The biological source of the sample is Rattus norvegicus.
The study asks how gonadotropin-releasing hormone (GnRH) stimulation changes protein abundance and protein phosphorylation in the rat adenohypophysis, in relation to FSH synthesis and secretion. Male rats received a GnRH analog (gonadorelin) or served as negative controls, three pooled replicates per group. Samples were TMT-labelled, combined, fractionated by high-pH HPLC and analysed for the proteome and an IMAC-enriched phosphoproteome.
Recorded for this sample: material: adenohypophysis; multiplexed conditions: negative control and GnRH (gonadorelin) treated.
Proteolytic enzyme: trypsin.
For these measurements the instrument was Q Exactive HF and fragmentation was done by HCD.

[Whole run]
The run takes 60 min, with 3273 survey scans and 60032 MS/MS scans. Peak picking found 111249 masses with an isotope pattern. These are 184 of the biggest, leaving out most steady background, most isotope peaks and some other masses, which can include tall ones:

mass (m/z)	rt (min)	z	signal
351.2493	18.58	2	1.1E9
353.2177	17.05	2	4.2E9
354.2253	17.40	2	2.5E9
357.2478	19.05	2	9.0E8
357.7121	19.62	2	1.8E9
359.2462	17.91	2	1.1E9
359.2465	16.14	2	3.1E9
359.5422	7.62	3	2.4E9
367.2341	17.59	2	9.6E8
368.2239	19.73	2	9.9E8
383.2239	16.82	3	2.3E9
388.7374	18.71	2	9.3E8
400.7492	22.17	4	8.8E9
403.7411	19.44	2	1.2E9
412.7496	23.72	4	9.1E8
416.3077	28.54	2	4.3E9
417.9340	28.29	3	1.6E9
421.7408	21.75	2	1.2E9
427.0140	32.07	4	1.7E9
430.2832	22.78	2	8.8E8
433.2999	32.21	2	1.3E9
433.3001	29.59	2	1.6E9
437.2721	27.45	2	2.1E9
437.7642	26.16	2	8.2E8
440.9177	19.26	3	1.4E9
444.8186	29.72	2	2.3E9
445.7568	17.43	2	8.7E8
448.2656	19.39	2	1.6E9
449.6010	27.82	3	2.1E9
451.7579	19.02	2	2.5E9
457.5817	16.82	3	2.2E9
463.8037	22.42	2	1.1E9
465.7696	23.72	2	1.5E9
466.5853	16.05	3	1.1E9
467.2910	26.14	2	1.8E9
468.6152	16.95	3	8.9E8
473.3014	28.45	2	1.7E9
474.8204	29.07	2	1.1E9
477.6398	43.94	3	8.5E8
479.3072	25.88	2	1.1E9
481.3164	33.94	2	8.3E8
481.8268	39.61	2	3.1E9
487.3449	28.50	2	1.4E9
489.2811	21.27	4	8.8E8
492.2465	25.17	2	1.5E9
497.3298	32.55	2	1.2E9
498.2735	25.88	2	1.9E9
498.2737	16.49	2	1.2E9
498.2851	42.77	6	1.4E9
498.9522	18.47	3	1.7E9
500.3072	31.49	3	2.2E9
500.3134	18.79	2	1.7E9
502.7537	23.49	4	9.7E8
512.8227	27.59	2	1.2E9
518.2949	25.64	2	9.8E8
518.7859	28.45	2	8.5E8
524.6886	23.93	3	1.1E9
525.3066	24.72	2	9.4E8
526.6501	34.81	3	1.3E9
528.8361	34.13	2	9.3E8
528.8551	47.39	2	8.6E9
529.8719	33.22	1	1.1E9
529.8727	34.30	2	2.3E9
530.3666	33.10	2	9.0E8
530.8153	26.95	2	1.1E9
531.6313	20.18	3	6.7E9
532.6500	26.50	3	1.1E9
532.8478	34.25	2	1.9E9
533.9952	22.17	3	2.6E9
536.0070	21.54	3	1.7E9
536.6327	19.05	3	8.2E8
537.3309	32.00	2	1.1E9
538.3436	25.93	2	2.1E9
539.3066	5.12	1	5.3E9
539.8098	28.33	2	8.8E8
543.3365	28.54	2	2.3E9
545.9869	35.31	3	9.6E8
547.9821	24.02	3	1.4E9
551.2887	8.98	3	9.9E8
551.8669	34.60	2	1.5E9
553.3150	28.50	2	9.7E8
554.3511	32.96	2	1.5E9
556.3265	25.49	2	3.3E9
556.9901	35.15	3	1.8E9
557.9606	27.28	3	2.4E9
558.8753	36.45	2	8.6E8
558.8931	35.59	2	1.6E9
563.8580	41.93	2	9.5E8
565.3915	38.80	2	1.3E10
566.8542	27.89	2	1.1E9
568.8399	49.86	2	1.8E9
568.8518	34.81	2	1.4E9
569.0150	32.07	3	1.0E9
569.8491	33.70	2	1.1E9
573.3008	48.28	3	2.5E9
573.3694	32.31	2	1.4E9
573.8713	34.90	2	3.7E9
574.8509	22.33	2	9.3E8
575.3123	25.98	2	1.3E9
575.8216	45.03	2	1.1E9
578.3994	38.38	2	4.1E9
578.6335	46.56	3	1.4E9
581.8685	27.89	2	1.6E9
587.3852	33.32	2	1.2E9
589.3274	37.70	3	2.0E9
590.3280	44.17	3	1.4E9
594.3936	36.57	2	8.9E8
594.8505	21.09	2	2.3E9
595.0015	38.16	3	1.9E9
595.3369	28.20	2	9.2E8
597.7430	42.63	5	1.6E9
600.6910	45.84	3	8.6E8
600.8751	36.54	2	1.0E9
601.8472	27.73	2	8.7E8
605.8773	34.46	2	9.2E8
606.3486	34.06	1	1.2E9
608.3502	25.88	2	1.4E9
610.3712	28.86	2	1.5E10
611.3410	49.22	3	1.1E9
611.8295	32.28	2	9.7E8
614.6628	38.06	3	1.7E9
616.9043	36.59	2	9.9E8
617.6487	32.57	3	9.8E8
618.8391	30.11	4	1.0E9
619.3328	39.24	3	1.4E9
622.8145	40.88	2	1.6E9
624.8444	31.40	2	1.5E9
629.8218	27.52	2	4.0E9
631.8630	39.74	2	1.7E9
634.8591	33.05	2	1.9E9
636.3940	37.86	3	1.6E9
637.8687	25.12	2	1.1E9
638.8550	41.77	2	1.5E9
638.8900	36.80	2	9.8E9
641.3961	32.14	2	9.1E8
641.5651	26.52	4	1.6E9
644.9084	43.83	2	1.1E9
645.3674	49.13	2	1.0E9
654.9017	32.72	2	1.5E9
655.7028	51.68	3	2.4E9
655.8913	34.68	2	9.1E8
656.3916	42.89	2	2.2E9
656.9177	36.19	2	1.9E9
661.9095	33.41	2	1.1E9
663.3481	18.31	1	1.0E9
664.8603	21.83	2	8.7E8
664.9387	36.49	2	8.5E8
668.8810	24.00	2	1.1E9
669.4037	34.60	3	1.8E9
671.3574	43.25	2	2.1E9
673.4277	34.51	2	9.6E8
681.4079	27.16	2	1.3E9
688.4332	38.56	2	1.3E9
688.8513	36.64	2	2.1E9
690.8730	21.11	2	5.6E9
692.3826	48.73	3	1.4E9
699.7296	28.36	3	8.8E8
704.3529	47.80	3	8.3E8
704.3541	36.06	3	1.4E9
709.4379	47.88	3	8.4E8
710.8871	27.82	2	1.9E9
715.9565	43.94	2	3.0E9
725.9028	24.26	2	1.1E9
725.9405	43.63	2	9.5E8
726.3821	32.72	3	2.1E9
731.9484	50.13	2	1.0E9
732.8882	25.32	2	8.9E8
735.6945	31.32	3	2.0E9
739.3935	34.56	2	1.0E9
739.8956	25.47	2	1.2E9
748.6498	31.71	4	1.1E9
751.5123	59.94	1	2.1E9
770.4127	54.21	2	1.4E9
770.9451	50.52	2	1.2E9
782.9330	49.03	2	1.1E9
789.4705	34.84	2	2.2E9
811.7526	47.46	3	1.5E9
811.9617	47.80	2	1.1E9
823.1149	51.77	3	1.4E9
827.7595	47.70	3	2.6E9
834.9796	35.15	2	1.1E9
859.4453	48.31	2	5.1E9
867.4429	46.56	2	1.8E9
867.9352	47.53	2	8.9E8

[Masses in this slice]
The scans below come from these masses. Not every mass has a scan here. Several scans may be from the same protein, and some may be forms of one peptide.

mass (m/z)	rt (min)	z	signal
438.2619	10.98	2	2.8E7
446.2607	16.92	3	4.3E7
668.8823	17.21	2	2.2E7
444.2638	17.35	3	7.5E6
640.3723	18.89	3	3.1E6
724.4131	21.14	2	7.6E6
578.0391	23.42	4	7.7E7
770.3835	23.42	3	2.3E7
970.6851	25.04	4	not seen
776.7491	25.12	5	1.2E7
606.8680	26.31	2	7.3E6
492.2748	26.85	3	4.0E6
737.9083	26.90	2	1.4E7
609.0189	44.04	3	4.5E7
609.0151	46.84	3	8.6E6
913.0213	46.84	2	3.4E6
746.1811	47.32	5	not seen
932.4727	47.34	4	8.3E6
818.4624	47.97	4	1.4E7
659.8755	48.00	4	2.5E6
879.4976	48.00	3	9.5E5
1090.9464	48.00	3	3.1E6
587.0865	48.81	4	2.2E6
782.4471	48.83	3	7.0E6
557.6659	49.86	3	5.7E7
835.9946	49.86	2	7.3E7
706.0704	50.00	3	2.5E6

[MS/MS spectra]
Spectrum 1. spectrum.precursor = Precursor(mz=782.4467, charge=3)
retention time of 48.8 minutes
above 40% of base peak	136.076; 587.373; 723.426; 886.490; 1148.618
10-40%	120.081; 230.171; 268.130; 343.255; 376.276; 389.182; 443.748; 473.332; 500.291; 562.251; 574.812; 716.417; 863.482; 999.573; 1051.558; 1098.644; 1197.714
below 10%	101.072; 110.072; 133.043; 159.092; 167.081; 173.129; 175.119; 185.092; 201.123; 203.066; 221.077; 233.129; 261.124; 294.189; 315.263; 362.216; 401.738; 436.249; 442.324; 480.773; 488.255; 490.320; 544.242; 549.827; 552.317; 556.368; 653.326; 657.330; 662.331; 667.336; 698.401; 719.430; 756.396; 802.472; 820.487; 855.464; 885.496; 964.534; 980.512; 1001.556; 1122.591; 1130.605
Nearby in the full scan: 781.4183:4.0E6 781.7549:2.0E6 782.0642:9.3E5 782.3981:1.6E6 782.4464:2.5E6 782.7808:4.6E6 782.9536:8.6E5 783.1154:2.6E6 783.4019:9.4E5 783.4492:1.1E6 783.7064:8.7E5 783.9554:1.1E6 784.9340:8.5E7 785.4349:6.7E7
Best match: (+229.16)-LPPGEYIVVPSTFEPNK(+229.16)
Confidence: 0.99
Assignments:
120.081  immonium F
136.076  immonium Y
167.081  internal-PS-H2O
185.092  internal-PS
230.171  whole tag
294.189  y3^2
315.263  a1
343.255  b1
376.276  y1
490.320  y2
544.242  internal-PPGEY
562.251  internal-PSTFE
574.812  y8^2
587.373  y3
657.330  internal-PPGEYI
698.401  y4-H2O
716.417  y4
723.426  b5
863.482  y5
886.490  b6
964.534  y6
999.573  b7
1051.558  y7
1098.644  b8
1130.605  y8-H2O
1148.618  y8
1197.714  b9

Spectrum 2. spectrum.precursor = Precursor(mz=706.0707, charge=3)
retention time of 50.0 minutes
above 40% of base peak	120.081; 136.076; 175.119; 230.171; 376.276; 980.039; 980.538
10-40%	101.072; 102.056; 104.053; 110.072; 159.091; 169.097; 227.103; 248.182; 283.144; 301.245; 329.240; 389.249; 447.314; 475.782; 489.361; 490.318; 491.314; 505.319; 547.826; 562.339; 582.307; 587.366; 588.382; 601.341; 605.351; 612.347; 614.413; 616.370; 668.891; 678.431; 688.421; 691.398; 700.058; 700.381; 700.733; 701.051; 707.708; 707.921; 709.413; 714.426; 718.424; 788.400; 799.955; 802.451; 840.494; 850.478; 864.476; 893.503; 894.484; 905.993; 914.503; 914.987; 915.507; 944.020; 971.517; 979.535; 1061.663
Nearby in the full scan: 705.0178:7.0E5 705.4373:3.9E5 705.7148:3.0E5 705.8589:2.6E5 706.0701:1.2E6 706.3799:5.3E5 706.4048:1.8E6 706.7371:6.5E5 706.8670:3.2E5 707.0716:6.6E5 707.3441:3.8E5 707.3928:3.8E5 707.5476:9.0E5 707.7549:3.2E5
Best match: (+229.16)-VC(+57.02)TFK(+229.16)ELVYETIR
Confidence: 0.99
Assignments:
102.056  immonium E
120.081  immonium F
136.076  immonium Y
175.119  y1
230.171  whole tag
301.245  a1
329.240  b1
389.249  y3
547.826  b5^2
612.347  b6^2
668.891  b7^2
700.058  p-H2O^3
709.413  b8-H2O^2
718.424  b8^2
799.955  b9^2
864.476  b10^2
893.503  y7
894.484  y12^2
905.993  b11-H2O^2

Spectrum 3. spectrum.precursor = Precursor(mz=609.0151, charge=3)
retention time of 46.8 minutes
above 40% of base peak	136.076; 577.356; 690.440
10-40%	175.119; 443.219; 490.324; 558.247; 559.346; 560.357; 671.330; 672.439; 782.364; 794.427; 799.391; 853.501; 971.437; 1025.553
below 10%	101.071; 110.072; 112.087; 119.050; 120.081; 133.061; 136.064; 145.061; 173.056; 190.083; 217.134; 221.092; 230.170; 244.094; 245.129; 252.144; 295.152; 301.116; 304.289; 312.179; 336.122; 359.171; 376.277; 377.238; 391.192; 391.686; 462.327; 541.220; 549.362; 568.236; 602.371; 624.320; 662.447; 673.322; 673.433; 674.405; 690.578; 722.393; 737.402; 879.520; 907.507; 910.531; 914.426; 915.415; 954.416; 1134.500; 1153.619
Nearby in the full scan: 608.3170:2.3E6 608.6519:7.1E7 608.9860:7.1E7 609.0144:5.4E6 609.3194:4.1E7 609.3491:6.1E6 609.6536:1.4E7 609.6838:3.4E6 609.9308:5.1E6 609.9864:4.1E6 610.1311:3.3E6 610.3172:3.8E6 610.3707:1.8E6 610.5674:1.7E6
Best match: (+229.16)-GSSYLGIPFNPSK(+229.16)
Confidence: 0.99
Assignments:
120.081  immonium F
136.076  immonium Y
230.170  whole tag
359.171  internal-PFN
376.277  y1
560.357  y3
624.320  b4
674.405  y4
737.402  b5
794.427  b6
879.520  a7
907.507  b7

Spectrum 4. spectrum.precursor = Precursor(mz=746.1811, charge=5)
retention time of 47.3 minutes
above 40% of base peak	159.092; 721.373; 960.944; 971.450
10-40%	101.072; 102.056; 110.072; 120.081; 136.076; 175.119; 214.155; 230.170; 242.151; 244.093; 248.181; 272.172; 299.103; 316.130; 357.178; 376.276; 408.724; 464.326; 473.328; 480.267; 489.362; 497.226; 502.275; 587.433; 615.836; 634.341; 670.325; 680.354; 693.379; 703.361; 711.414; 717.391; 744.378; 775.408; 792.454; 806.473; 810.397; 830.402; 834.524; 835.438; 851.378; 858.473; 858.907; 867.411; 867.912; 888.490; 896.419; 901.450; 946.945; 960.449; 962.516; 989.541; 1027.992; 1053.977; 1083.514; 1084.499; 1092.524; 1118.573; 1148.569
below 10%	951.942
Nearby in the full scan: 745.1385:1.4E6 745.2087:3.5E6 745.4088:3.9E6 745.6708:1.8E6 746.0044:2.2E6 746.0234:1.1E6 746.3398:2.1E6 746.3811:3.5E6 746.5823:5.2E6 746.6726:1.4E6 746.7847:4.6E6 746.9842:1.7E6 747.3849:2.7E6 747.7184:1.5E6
Best match: (+229.16)-YSPGSLQILDQLQLPEHC(+57.02)HYETLSSVQQAR
Confidence: 0.90
Assignments:
101.072  immonium Q
102.056  immonium E
110.072  immonium H
136.076  immonium Y
175.119  y1
230.170  whole tag
357.178  internal-LDQ
480.267  b2
502.275  y4
634.341  b4
693.379  a5
703.361  b5-H2O
721.373  b5
775.408  y7
888.490  y8
962.516  b7
971.450  y16^2
989.541  y9
1027.992  y17^2
1083.514  y18-NH3^2
1118.573  y10
1148.569  y19^2

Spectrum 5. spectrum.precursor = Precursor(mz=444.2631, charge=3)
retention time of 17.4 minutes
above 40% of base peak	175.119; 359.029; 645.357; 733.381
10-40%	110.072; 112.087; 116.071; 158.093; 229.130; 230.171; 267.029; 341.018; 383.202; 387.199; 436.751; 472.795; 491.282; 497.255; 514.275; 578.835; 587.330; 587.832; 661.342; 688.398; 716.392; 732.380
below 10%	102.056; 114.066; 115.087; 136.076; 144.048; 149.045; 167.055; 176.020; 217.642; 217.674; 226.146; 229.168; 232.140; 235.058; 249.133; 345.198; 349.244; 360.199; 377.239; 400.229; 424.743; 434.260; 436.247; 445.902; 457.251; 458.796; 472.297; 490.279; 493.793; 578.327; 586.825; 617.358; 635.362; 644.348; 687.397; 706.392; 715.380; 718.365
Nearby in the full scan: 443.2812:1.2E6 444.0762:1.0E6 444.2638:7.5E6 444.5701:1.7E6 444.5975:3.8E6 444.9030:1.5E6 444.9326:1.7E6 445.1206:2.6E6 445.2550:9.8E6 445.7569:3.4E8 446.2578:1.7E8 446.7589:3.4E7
Best match: (+229.16)-DLK(+229.16)EPDR
Confidence: 0.70
Assignments:
102.056  immonium E
112.087  immonium R-NH3
158.093  y1-NH3
175.119  y1
230.171  whole tag
345.198  b1
387.199  y3
472.795  b4^2
493.793  y6^2
578.835  b6^2

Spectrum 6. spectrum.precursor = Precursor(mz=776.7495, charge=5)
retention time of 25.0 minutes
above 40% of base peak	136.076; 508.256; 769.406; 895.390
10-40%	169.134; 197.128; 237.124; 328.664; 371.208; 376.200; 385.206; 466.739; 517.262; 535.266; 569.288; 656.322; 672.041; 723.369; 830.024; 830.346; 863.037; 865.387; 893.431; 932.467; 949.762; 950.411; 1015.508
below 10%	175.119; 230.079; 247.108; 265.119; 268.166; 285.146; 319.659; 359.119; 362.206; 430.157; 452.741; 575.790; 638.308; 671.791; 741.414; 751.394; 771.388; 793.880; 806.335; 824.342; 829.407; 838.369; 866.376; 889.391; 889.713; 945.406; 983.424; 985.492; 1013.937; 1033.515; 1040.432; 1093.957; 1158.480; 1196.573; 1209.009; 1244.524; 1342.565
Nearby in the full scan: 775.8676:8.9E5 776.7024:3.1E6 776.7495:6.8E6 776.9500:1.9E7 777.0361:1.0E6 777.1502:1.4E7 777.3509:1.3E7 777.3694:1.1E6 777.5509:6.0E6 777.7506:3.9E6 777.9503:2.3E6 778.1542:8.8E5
Best match: (+229.16)-HSDSLYTYPVATEC(+57.02)HC(+57.02)GK(+229.16)C(+57.02)DSDSTDC(+57.02)TVR
Confidence: 0.99
Assignments:
136.076  immonium Y
169.134  internal-PV-CO
175.119  y1
197.128  internal-PV
237.124  internal-YT-CO
247.108  internal-YT-H2O
265.119  internal-YT
268.166  internal-PVA
285.146  b3^2
319.659  b4-H2O^2
328.664  b4^2
376.200  b5-H2O^2
385.206  b5^2
466.739  b6^2
508.256  b7-H2O^2
517.262  b7^2
535.266  y4
569.288  b3
638.308  b4-H2O
656.322  b4
723.369  b11-H2O^2
741.414  a5
751.394  b5-H2O
769.406  b5
806.335  y18^3
830.024  y19^3
838.369  y7
863.037  y20^3
865.387  y13^2
895.390  y21^3
932.467  b6
945.406  y14^2
983.424  y23^3
1013.937  y15^2
1015.508  b7-H2O
1033.515  b7
1040.432  y9
1093.957  y16^2
1158.480  y17^2
1196.573  b8
1209.009  y18^2
1244.524  y19^2
1342.565  y21^2

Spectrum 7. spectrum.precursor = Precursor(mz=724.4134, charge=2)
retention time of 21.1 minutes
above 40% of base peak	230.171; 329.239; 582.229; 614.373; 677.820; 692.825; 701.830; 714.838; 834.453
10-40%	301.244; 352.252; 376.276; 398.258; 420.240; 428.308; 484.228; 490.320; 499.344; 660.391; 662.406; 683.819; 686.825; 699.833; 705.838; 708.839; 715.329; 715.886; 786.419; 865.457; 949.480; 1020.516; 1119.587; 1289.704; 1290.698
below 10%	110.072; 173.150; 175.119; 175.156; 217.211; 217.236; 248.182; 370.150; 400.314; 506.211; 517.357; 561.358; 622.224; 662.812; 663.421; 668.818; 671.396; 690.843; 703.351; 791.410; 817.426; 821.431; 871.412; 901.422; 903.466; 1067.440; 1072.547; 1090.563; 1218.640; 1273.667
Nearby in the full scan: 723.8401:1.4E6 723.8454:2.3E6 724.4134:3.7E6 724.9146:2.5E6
Best match: (+229.16)-VVAN(+0.98)GDTANK(+229.16)
Confidence: 0.99
Assignments:
230.171  whole tag
301.244  a1
329.239  b1
376.276  y1
400.314  a2
428.308  b2
490.320  y2
499.344  b3
561.358  y3
614.373  b4
662.406  y4
671.396  b5
786.419  b6
817.426  y6-NH3
834.453  y6
949.480  y7
1020.516  y8
1072.547  b9
1119.587  y9

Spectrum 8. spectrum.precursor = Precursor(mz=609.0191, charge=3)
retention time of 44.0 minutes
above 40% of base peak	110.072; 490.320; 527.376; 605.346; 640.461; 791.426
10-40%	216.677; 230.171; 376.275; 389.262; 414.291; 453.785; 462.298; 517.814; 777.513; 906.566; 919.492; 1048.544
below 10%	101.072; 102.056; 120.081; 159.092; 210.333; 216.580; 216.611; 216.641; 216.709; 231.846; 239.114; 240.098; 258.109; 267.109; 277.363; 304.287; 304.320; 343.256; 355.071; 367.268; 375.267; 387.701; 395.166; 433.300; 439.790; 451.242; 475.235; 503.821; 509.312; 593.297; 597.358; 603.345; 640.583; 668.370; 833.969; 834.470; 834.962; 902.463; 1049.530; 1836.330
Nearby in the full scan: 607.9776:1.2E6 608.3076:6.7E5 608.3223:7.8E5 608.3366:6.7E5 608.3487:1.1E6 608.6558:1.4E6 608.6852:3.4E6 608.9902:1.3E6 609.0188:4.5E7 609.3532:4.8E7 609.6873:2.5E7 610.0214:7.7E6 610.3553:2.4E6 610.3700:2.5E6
Best match: (+229.16)-LALLHEQWDGGK(+229.16)
Confidence: 0.99
Assignments:
101.072  immonium Q
102.056  immonium E
110.072  immonium H
159.092  immonium W
230.171  whole tag
239.114  internal-HE-CO
240.098  internal-EQ-H2O
258.109  internal-EQ
267.109  internal-HE
343.256  b1
376.275  y1
387.701  y5-NH3^2
389.262  b5^2
395.166  internal-HEQ
414.291  b2
433.300  y2
451.242  y6-H2O^2
453.785  b6^2
490.320  y3
517.814  b7^2
527.376  b3
593.297  y8^2
603.345  p-NH3^3
605.346  y4
640.461  b4
668.370  b9^2
777.513  b5
791.426  y5
902.463  y6-NH3
906.566  b6
919.492  y6
1048.544  y7

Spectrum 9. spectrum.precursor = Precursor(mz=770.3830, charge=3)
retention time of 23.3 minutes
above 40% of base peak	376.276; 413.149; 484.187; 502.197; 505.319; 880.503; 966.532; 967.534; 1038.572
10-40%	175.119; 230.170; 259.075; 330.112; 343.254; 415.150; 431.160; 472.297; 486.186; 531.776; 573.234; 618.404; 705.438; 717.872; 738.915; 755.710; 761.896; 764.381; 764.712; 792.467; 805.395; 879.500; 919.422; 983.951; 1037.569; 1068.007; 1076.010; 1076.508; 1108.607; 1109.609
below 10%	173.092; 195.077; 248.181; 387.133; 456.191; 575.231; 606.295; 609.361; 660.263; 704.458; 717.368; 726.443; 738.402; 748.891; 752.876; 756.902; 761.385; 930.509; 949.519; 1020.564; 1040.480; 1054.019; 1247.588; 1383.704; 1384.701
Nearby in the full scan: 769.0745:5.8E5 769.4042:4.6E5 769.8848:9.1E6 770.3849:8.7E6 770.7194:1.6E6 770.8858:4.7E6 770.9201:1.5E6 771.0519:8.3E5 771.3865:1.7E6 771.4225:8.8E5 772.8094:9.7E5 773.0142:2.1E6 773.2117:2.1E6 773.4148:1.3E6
Best match: (+229.16)-LEHTFC(+57.02)TETRPYNQGAR
Confidence: 0.90
Assignments:
175.119  y1
230.170  whole tag
343.254  b1
472.297  b2
531.776  y9^2
609.361  b3
752.876  b10^2
764.381  p-H2O^3
764.712  p-NH3^3
805.395  y7
919.422  y15^2
983.951  y16^2
1068.007  b16^2
1247.588  b8

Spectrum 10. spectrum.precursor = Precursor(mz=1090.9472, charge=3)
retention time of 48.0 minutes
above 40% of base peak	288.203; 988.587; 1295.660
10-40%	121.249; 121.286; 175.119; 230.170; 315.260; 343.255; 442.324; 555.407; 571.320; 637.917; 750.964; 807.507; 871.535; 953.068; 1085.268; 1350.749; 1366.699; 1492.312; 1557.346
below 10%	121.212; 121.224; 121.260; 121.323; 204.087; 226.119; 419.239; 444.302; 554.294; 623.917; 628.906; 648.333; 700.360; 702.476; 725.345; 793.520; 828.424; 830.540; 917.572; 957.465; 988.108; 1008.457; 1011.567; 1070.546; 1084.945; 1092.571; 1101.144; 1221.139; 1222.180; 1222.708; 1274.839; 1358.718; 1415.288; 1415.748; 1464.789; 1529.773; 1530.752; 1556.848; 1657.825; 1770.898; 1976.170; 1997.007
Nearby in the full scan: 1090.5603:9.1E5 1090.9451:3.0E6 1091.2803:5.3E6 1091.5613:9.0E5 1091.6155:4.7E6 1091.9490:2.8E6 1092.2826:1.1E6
Best match: (+229.16)-IVIFQSK(+229.16)PEIQYAPQLEQEPADLR
Confidence: 0.99
Assignments:
175.119  y1
226.119  internal-PQ
230.170  whole tag
288.203  y2
315.260  a1
343.255  b1
442.324  b2
554.294  y5-NH3
555.407  b3
571.320  y5
628.906  b7-H2O^2
637.917  b7^2
648.333  y11^2
700.360  y6
702.476  b4
725.345  internal-PQLEQE
750.964  b9^2
807.507  b10^2
828.424  y7
830.540  b5
871.535  b11^2
917.572  b6
953.068  b12^2
957.465  y8
988.587  b13^2
1070.546  y9
1084.945  p-H2O^3
1085.268  p-NH3^3
1101.144  b15^2
1221.139  y19^2
1274.839  b7
1295.660  y11
1350.749  b19^2
1358.718  y21^2
1366.699  y12
1464.789  y23^2
1492.312  b22^2
1529.773  y13
1657.825  y14
1770.898  y15
1976.170  b13
1997.007  y17

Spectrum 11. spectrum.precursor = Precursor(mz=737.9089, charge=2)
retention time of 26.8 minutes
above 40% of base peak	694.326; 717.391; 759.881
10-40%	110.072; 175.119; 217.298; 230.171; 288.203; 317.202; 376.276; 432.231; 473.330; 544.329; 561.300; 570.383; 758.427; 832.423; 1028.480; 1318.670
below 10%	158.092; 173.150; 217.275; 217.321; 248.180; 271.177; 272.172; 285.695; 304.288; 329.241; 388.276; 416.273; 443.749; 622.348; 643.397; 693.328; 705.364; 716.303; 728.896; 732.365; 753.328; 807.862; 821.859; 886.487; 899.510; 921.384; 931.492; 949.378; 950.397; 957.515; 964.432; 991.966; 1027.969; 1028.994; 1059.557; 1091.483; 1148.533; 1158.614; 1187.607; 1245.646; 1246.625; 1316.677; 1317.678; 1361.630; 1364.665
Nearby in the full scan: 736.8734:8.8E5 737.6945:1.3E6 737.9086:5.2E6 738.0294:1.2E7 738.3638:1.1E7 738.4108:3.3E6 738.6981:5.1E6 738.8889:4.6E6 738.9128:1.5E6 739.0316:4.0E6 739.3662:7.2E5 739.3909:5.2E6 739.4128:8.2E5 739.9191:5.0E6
Best match: (+229.16)-SVQVN(+0.98)GAATELR
Confidence: 0.99
Assignments:
158.092  y1-NH3
175.119  y1
230.171  whole tag
271.177  y2-NH3
288.203  y2
317.202  b1
388.276  a2
416.273  b2
544.329  b3
643.397  b4
717.391  y7
728.896  p-H2O^2
758.427  b5
832.423  y8
886.487  b7
931.492  y9
957.515  b8
1059.557  y10
1158.614  y11
1187.607  b10

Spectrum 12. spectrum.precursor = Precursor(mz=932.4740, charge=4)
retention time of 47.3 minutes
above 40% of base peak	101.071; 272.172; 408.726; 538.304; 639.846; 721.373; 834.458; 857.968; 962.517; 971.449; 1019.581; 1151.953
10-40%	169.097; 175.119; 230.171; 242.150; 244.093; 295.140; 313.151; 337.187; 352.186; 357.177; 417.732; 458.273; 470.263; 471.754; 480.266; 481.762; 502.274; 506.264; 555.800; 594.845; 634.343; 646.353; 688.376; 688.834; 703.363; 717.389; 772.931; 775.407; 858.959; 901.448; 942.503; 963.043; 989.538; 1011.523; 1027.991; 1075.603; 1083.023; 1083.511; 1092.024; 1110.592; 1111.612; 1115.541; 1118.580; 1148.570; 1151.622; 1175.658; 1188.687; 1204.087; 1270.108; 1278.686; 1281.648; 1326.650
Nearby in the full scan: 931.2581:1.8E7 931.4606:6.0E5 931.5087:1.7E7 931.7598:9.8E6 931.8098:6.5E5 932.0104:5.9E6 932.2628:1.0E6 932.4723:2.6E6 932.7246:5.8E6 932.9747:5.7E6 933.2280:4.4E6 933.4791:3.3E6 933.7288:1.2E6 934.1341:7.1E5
The same neutral mass as scan 4, in a different charge state and at about the same time. Recurring here: that scan's y1, y4, y7, y9, y10, y16^2, y17^2 and y19^2.
Best match: (+229.16)-YSPGSLQILDQLQLPEHC(+57.02)HYETLSSVQQAR
Confidence: 0.99
Assignments:
101.071  immonium Q
175.119  y1
230.171  whole tag
357.177  internal-LDQ
470.263  internal-QILD
480.266  b2
502.274  y4
634.343  b4
688.376  y6
703.363  b5-H2O
721.373  b5
775.407  y7
834.458  b6
962.517  b7
971.449  y16^2
989.538  y9
1027.991  y17^2
1075.603  b8
1083.023  y18-H2O^2
1083.511  y18-NH3^2
1092.024  y18^2
1118.580  y10
1148.570  y19^2
1188.687  b9
1204.087  y20-NH3^2
1270.108  y21^2
1281.648  y11
1326.650  y22^2

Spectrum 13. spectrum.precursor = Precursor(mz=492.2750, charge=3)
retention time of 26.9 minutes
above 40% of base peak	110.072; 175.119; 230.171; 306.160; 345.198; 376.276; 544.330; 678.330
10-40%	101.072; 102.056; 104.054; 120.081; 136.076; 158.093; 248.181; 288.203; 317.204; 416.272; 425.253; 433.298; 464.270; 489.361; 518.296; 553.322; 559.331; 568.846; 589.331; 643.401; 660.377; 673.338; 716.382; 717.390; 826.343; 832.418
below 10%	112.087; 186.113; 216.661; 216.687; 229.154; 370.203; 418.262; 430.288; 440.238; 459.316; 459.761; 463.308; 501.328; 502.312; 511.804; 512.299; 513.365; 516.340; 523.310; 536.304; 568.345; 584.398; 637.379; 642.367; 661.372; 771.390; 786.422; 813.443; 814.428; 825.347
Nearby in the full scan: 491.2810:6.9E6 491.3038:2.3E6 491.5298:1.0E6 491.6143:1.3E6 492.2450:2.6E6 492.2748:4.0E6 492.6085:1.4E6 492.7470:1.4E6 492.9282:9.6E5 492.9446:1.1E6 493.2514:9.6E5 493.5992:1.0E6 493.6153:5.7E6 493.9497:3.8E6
Same neutral mass as scan 11, at another charge and at about the same time. Shared peaks include that scan's b1, b2, b3, b4, y1, y2, y7 and y8.
Best match: (+229.16)-SVQVN(+0.98)GAATELR
Confidence: 0.99
Assignments:
101.072  immonium Q
102.056  immonium E
112.087  immonium R-NH3
158.093  y1-NH3
175.119  y1
230.171  whole tag
288.203  y2
317.204  b1
416.272  b2
516.340  a3
518.296  y4
544.330  b3
589.331  y5
643.401  b4
717.390  y7
832.418  y8

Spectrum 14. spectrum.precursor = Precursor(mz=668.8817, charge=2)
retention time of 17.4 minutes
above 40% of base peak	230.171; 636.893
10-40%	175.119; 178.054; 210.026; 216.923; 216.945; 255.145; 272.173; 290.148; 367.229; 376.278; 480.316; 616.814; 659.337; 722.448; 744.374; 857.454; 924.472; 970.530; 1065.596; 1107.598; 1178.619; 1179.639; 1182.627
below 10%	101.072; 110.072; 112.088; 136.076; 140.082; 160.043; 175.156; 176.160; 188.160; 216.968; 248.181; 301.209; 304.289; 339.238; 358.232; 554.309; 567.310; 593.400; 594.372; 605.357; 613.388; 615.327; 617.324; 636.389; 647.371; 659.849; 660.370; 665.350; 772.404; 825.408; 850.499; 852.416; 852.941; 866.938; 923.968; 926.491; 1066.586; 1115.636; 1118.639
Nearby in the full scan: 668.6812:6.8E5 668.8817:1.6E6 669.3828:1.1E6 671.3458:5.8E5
Best match: (+229.16)-HLLEQTNPR
Confidence: 0.99
Assignments:
101.072  immonium Q
110.072  immonium H
112.088  immonium R-NH3
175.119  y1
230.171  whole tag
255.145  y2-NH3
272.173  y2
339.238  a1
367.229  b1
480.316  b2
593.400  b3
615.327  y5
660.370  p-NH3^2
722.448  b4
744.374  y6
850.499  b5
857.454  y7
970.530  y8
1065.596  b7

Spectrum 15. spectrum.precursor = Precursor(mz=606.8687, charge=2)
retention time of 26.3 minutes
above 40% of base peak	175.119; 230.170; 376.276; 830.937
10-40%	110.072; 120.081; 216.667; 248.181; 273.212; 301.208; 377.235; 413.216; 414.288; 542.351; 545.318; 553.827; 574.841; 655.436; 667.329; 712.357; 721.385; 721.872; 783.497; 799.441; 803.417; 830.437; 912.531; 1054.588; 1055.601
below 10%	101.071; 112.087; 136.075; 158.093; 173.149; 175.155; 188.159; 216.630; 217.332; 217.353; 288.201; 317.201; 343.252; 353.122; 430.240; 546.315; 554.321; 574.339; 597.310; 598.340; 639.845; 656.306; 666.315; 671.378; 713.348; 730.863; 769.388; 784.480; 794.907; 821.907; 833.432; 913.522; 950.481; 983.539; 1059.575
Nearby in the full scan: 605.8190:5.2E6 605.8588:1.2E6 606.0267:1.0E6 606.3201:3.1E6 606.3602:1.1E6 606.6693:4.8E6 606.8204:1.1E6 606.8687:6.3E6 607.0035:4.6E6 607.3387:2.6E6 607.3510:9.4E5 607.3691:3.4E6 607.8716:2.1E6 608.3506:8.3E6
Best match: (+229.16)-AIQLQPSAR
Confidence: 0.99
Assignments:
101.071  immonium Q
112.087  immonium R-NH3
158.093  y1-NH3
175.119  y1
230.170  whole tag
273.212  a1
301.208  b1
413.216  y4-NH3
414.288  b2
430.240  y4
542.351  b3
655.436  b4
671.378  y6
783.497  b5
799.441  y7
912.531  y8

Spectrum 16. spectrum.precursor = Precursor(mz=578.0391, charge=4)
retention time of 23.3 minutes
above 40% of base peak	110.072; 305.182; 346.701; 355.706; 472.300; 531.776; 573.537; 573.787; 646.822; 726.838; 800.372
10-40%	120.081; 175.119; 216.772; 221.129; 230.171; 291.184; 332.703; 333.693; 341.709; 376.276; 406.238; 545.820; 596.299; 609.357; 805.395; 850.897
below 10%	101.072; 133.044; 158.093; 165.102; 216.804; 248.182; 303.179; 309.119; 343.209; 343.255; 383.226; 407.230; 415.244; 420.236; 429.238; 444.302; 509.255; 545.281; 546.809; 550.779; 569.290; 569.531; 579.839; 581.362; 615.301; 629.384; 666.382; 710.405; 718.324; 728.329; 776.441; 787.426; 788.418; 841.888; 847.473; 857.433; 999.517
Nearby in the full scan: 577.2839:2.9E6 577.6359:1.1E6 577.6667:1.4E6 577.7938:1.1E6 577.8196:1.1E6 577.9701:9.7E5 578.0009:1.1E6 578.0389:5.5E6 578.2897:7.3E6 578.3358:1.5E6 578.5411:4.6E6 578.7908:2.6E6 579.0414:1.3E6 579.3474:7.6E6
The same neutral mass as scan 9, in a different charge state and at about the same time. Recurring here: that scan's b1, b2, b3, y1, y7 and y9^2.
Best match: (+229.16)-LEHTFC(+57.02)TETRPYNQGAR
Confidence: 0.99
Assignments:
101.072  immonium Q
110.072  immonium H
120.081  immonium F
133.044  immonium C(cam)
158.093  y1-NH3
175.119  y1
230.171  whole tag
303.179  y3
305.182  b3^2
343.255  b1
346.701  b4-H2O^2
355.706  b4^2
420.236  b5-H2O^2
429.238  b5^2
444.302  a2
472.300  b2
509.255  b6^2
531.776  y9^2
545.281  y5
550.779  b7-H2O^2
573.537  p-H2O^4
573.787  p-NH3^4
581.362  a3
596.299  y10^2
609.357  b3
615.301  b8-H2O^2
646.822  y11^2
710.405  b4
718.324  y12-NH3^2
726.838  y12^2
800.372  y13^2
805.395  y7
841.888  y14-H2O^2
850.897  y14^2

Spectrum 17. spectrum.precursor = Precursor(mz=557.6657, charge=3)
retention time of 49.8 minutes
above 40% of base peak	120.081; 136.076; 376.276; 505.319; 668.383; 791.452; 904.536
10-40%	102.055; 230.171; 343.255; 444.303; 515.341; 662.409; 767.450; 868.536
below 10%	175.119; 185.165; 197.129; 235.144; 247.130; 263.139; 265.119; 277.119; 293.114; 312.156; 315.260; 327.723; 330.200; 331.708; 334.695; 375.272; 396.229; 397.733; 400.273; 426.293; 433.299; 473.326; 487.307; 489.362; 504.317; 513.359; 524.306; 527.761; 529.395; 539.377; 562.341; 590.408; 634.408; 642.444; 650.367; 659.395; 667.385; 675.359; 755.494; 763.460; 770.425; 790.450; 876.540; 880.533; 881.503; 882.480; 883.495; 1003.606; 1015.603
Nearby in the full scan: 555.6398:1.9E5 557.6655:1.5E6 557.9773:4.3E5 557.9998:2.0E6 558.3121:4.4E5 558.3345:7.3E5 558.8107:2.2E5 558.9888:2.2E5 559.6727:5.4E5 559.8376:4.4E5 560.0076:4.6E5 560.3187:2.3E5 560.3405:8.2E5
Best match: (+229.16)-LTAFELVYEK(+229.16)
Confidence: 0.99
Assignments:
102.055  immonium E
120.081  immonium F
136.076  immonium Y
230.171  whole tag
235.144  internal-VY-CO
263.139  internal-VY
265.119  internal-YE-CO
277.119  internal-FE
293.114  internal-YE
315.260  a1
334.695  y3^2
343.255  b1
376.276  y1
426.293  b2-H2O
444.303  b2
487.307  y2-H2O
505.319  y2
515.341  b3
650.367  y3-H2O
662.409  b4
668.383  y3
763.460  a5
767.450  y4
791.452  b5
876.540  a6
880.533  y5
904.536  b6
1003.606  b7

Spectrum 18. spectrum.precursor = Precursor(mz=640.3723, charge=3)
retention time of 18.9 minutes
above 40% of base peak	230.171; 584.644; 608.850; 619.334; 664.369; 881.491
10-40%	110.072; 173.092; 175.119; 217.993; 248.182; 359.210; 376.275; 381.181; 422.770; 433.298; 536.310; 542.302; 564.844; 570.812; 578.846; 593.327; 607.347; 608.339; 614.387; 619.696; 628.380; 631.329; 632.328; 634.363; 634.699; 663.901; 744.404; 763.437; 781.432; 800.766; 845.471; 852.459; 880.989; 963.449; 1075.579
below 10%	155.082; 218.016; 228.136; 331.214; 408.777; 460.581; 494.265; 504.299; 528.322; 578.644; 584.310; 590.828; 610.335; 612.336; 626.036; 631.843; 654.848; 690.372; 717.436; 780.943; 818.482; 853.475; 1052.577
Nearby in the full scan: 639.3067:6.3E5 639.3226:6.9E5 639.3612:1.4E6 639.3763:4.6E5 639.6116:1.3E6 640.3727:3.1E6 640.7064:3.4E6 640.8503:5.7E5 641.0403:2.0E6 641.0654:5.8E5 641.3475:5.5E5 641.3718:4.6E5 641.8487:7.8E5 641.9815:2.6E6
Best match: (+229.16)-EQK(+229.16)PNTVAC(+57.02)GK(+229.16)
Confidence: 0.99
Assignments:
230.171  whole tag
331.214  a1
359.210  b1
376.275  y1
422.770  b3^2
433.298  y2
528.322  b5^2
578.846  b6^2
593.327  y3
628.380  b7^2
634.363  p-H2O^3
634.699  p-NH3^3
663.901  b8^2
664.369  y4
763.437  y5
780.943  y10^2
1075.579  y8

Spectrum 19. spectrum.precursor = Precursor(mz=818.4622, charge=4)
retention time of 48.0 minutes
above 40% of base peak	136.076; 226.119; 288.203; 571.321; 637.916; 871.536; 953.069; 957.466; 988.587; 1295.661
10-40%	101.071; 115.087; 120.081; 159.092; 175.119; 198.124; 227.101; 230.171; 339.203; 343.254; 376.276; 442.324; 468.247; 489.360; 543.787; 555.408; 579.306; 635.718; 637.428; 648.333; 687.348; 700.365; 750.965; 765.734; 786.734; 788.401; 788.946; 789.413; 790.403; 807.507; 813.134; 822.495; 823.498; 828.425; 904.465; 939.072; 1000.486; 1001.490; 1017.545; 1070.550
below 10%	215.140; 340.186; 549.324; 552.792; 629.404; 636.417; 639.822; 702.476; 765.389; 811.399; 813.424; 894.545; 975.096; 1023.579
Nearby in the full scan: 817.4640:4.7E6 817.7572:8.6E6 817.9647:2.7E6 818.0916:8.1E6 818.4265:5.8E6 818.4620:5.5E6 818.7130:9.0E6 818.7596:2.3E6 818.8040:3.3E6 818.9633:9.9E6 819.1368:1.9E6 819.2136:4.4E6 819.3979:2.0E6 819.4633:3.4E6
The same neutral mass as scan 10, in a different charge state and at about the same time. Recurring here: scan 10's y2, y5, y6, y7, y8, y9, y11 and y11^2.
Best match: (+229.16)-IVIFQSK(+229.16)PEIQYAPQLEQEPADLR
Confidence: 0.99
Assignments:
101.071  immonium Q
120.081  immonium F
136.076  immonium Y
175.119  y1
198.124  internal-PQ-CO
226.119  internal-PQ
227.101  internal-PE
230.171  whole tag
288.203  y2
339.203  internal-PQL
340.186  internal-PEI
343.254  b1
442.324  b2
468.247  internal-PEIQ
555.408  b3
571.321  y5
629.404  b7-NH3^2
637.916  b7^2
639.822  y11-NH3^2
648.333  y11^2
700.365  y6
702.476  b4
750.965  b9^2
765.389  y13^2
807.507  b10^2
811.399  y7-NH3
828.425  y7
871.536  b11^2
953.069  b12^2
957.466  y8
988.587  b13^2
1070.550  y9
1295.661  y11

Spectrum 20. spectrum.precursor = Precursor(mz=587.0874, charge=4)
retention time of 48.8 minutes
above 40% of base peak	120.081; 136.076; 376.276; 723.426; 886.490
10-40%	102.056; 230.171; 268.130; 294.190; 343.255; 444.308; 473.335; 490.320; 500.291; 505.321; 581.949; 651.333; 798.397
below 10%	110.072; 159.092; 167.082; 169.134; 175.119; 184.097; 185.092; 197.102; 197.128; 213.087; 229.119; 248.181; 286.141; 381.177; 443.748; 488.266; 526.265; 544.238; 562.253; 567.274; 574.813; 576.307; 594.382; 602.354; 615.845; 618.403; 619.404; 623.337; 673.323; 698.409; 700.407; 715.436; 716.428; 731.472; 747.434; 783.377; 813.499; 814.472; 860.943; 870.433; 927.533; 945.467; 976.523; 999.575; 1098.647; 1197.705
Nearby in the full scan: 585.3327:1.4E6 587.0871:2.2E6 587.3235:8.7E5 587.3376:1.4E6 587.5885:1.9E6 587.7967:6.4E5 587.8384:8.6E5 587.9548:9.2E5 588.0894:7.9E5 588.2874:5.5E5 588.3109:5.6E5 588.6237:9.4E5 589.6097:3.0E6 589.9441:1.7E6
Same neutral mass as scan 1, at another charge and at about the same time. Recurring here: that scan's b6, b7, b8, b9, y1, y2, y3^2 and y8^2.
Best match: (+229.16)-LPPGEYIVVPSTFEPNK(+229.16)
Confidence: 0.99
Assignments:
102.056  immonium E
120.081  immonium F
136.076  immonium Y
167.082  internal-PS-H2O
169.134  internal-VP-CO
185.092  internal-PS
197.128  internal-VP
230.171  whole tag
268.130  internal-PST-H2O
286.141  internal-PST
294.190  y3^2
343.255  b1
376.276  y1
381.177  internal-PPGE
490.320  y2
544.238  internal-PPGEY
562.253  internal-PSTFE
574.813  y8^2
594.382  b4
698.409  y4-H2O
723.426  b5
886.490  b6
999.575  b7
1098.647  b8
1197.705  b9

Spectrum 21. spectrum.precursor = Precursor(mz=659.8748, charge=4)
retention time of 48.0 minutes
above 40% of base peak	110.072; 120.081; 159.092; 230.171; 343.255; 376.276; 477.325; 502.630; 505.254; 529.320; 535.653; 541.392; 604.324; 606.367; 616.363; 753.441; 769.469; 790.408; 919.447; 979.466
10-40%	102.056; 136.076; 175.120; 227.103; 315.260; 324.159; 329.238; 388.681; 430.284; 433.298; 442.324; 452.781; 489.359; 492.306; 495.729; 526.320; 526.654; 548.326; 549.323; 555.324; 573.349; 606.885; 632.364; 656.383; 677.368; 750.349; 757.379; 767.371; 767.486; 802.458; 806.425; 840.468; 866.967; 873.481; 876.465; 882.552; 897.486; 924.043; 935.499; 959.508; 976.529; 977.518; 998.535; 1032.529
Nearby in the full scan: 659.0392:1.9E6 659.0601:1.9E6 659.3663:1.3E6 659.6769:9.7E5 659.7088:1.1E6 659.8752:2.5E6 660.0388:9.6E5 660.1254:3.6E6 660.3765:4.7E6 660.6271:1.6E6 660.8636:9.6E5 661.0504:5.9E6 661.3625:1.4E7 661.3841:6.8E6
Best match: (+229.16)-VLVPEHEK(+229.16)DVLEWVAC(+57.02)VR
Confidence: 0.99
Assignments:
102.056  immonium E
110.072  immonium H
159.092  immonium W
175.120  y1
227.103  internal-PE
230.171  whole tag
329.238  b1
442.324  b2
452.781  b6^2
502.630  b9^3
505.254  y4
535.653  b10^3
541.392  b3
573.349  b11^3
604.324  y5
616.363  b12^3
753.441  b9^2
767.486  b5
790.408  y6
866.967  y12^2
919.447  y7
924.043  b12^2
935.499  y13^2
1032.529  y8

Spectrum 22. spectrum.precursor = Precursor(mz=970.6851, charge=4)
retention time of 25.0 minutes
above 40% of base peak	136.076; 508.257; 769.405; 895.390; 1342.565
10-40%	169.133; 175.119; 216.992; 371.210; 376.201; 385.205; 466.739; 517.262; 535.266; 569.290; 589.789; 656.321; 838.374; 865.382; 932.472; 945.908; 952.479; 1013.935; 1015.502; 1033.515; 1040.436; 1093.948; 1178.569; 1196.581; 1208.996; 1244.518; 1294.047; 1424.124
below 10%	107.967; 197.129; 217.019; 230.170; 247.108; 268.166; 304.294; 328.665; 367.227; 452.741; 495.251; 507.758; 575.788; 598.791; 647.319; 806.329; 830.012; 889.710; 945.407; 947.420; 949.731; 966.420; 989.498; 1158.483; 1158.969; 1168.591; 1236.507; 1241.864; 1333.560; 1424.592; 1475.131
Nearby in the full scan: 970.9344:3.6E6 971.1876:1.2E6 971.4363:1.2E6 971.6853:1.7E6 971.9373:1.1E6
The same neutral mass as scan 6, at another charge and at about the same time. Shared peaks include that scan's y16^2, y17^2, y18^2, y18^3, y19^2, y19^3, y21^2 and y21^3.
Best match: (+229.16)-HSDSLYTYPVATEC(+57.02)HC(+57.02)GK(+229.16)C(+57.02)DSDSTDC(+57.02)TVR
Confidence: 0.99
Assignments:
136.076  immonium Y
169.133  internal-PV-CO
175.119  y1
197.129  internal-PV
230.170  whole tag
268.166  internal-PVA
328.665  b4^2
367.227  b1
376.201  b5-H2O^2
385.205  b5^2
466.739  b6^2
508.257  b7-H2O^2
517.262  b7^2
535.266  y4
569.290  b3
589.789  b8-H2O^2
598.791  b8^2
647.319  b9^2
656.321  b4
769.405  b5
806.329  y18^3
830.012  y19^3
838.374  y7
865.382  y13^2
895.390  y21^3
932.472  b6
945.407  y14^2
945.908  y14^2+i
949.731  y22^3
966.420  p-NH3^4
1013.935  y15^2
1015.502  b7-H2O
1033.515  b7
1040.436  y9
1093.948  y16^2
1158.483  y17^2
1168.591  a8
1178.569  b8-H2O
1196.581  b8
1208.996  y18^2
1244.518  y19^2
1294.047  y20^2
1333.560  y21-H2O^2
1342.565  y21^2
1424.124  y22^2

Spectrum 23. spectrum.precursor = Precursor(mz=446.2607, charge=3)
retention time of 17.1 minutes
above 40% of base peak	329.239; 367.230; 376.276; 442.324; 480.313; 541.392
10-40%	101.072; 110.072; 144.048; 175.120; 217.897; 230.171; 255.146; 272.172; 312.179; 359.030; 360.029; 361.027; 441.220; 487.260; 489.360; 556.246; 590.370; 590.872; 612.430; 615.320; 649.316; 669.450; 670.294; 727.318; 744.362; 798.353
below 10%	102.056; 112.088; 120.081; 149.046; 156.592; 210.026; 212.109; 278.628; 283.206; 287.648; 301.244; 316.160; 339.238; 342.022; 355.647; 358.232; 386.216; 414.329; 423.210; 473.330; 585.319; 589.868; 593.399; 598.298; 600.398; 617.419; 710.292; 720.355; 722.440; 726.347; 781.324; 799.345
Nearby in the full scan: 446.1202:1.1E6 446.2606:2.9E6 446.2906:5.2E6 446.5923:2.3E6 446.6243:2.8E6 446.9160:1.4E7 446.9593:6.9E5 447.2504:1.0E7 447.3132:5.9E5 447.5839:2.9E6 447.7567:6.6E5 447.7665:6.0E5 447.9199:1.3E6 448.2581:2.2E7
The same neutral mass as scan 14, in a different charge state and at about the same time. Recurring here: that scan's b1, b2, b3, b4, y1, y2, y5 and y6.
Best match: (+229.16)-HLLEQTNPR
Confidence: 0.90
Assignments:
101.072  immonium Q
102.056  immonium E
110.072  immonium H
112.088  immonium R-NH3
175.120  y1
230.171  whole tag
255.146  y2-NH3
272.172  y2
339.238  a1
367.230  b1
386.216  y3
480.313  b2
487.260  y4
593.399  b3
598.298  y5-NH3
615.320  y5
722.440  b4
726.347  y6-H2O
744.362  y6

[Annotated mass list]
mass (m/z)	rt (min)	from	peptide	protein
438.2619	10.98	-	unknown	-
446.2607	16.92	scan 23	(+229.16)-HLLEQTNPR	Mri1
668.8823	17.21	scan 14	(+229.16)-HLLEQTNPR	Mri1
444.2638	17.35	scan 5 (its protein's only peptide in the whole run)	(+229.16)-DLK(+229.16)EPDR (uncertain)	Sqle, if the peptide is right (rests on one peptide)
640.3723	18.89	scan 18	(+229.16)-EQK(+229.16)PNTVAC(+57.02)GK(+229.16)	Larp4b
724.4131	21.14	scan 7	(+229.16)-VVAN(+0.98)GDTANK(+229.16)	Mri1
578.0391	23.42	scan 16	(+229.16)-LEHTFC(+57.02)TETRPYNQGAR	Mri1
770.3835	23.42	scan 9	(+229.16)-LEHTFC(+57.02)TETRPYNQGAR	Mri1
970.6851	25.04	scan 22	(+229.16)-HSDSLYTYPVATEC(+57.02)HC(+57.02)GK(+229.16)C(+57.02)DSDSTDC(+57.02)TVR	Fshb
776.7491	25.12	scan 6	(+229.16)-HSDSLYTYPVATEC(+57.02)HC(+57.02)GK(+229.16)C(+57.02)DSDSTDC(+57.02)TVR	Fshb
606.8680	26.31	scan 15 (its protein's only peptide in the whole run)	(+229.16)-AIQLQPSAR	Ttc13 (rests on one peptide)
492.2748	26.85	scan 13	(+229.16)-SVQVN(+0.98)GAATELR	Larp4b
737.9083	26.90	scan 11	(+229.16)-SVQVN(+0.98)GAATELR	Larp4b
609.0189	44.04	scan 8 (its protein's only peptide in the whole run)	(+229.16)-LALLHEQWDGGK(+229.16)	Sra1 (rests on one peptide)
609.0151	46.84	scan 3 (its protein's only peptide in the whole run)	(+229.16)-GSSYLGIPFNPSK(+229.16)	Pggt1b (rests on one peptide)
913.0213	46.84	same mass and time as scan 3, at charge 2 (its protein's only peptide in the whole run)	(+229.16)-GSSYLGIPFNPSK(+229.16)	Pggt1b (rests on one peptide)
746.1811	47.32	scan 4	(+229.16)-YSPGSLQILDQLQLPEHC(+57.02)HYETLSSVQQAR	Mri1
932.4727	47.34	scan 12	(+229.16)-YSPGSLQILDQLQLPEHC(+57.02)HYETLSSVQQAR	Mri1
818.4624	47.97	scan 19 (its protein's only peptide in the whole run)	(+229.16)-IVIFQSK(+229.16)PEIQYAPQLEQEPADLR	Tmem59 (rests on one peptide)
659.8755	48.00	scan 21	(+229.16)-VLVPEHEK(+229.16)DVLEWVAC(+57.02)VR	Prep
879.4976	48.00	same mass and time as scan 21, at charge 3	(+229.16)-VLVPEHEK(+229.16)DVLEWVAC(+57.02)VR	Prep
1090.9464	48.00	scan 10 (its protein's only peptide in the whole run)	(+229.16)-IVIFQSK(+229.16)PEIQYAPQLEQEPADLR	Tmem59 (rests on one peptide)
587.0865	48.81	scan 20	(+229.16)-LPPGEYIVVPSTFEPNK(+229.16)	Capn1
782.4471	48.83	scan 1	(+229.16)-LPPGEYIVVPSTFEPNK(+229.16)	Capn1
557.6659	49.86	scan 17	(+229.16)-LTAFELVYEK(+229.16)	Mri1
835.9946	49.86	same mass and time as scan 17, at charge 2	(+229.16)-LTAFELVYEK(+229.16)	Mri1
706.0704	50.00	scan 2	(+229.16)-VC(+57.02)TFK(+229.16)ELVYETIR	Fshb

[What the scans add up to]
- Scans 2, 6 and 22: 2 peptides of Follitropin subunit beta (Fshb, P18427). These scans cover residues 69-81 and 88-116 of its 130 residues.
- Scans 4, 7, 9, 12, 14, 16, 17 and 23: 5 peptides of Methylthioribose-1-phosphate isomerase (Mri1, Q5HZE4). These scans cover residues 8-37, 150-158, 194-220 and 250-259 of its 369 residues.
- Scans 11, 13 and 18: 2 peptides of La ribonucleoprotein 4B (Larp4b, A0A8I6AUI4). These scans cover residues 1609-1620 and 1646-1656 of its 1712 residues.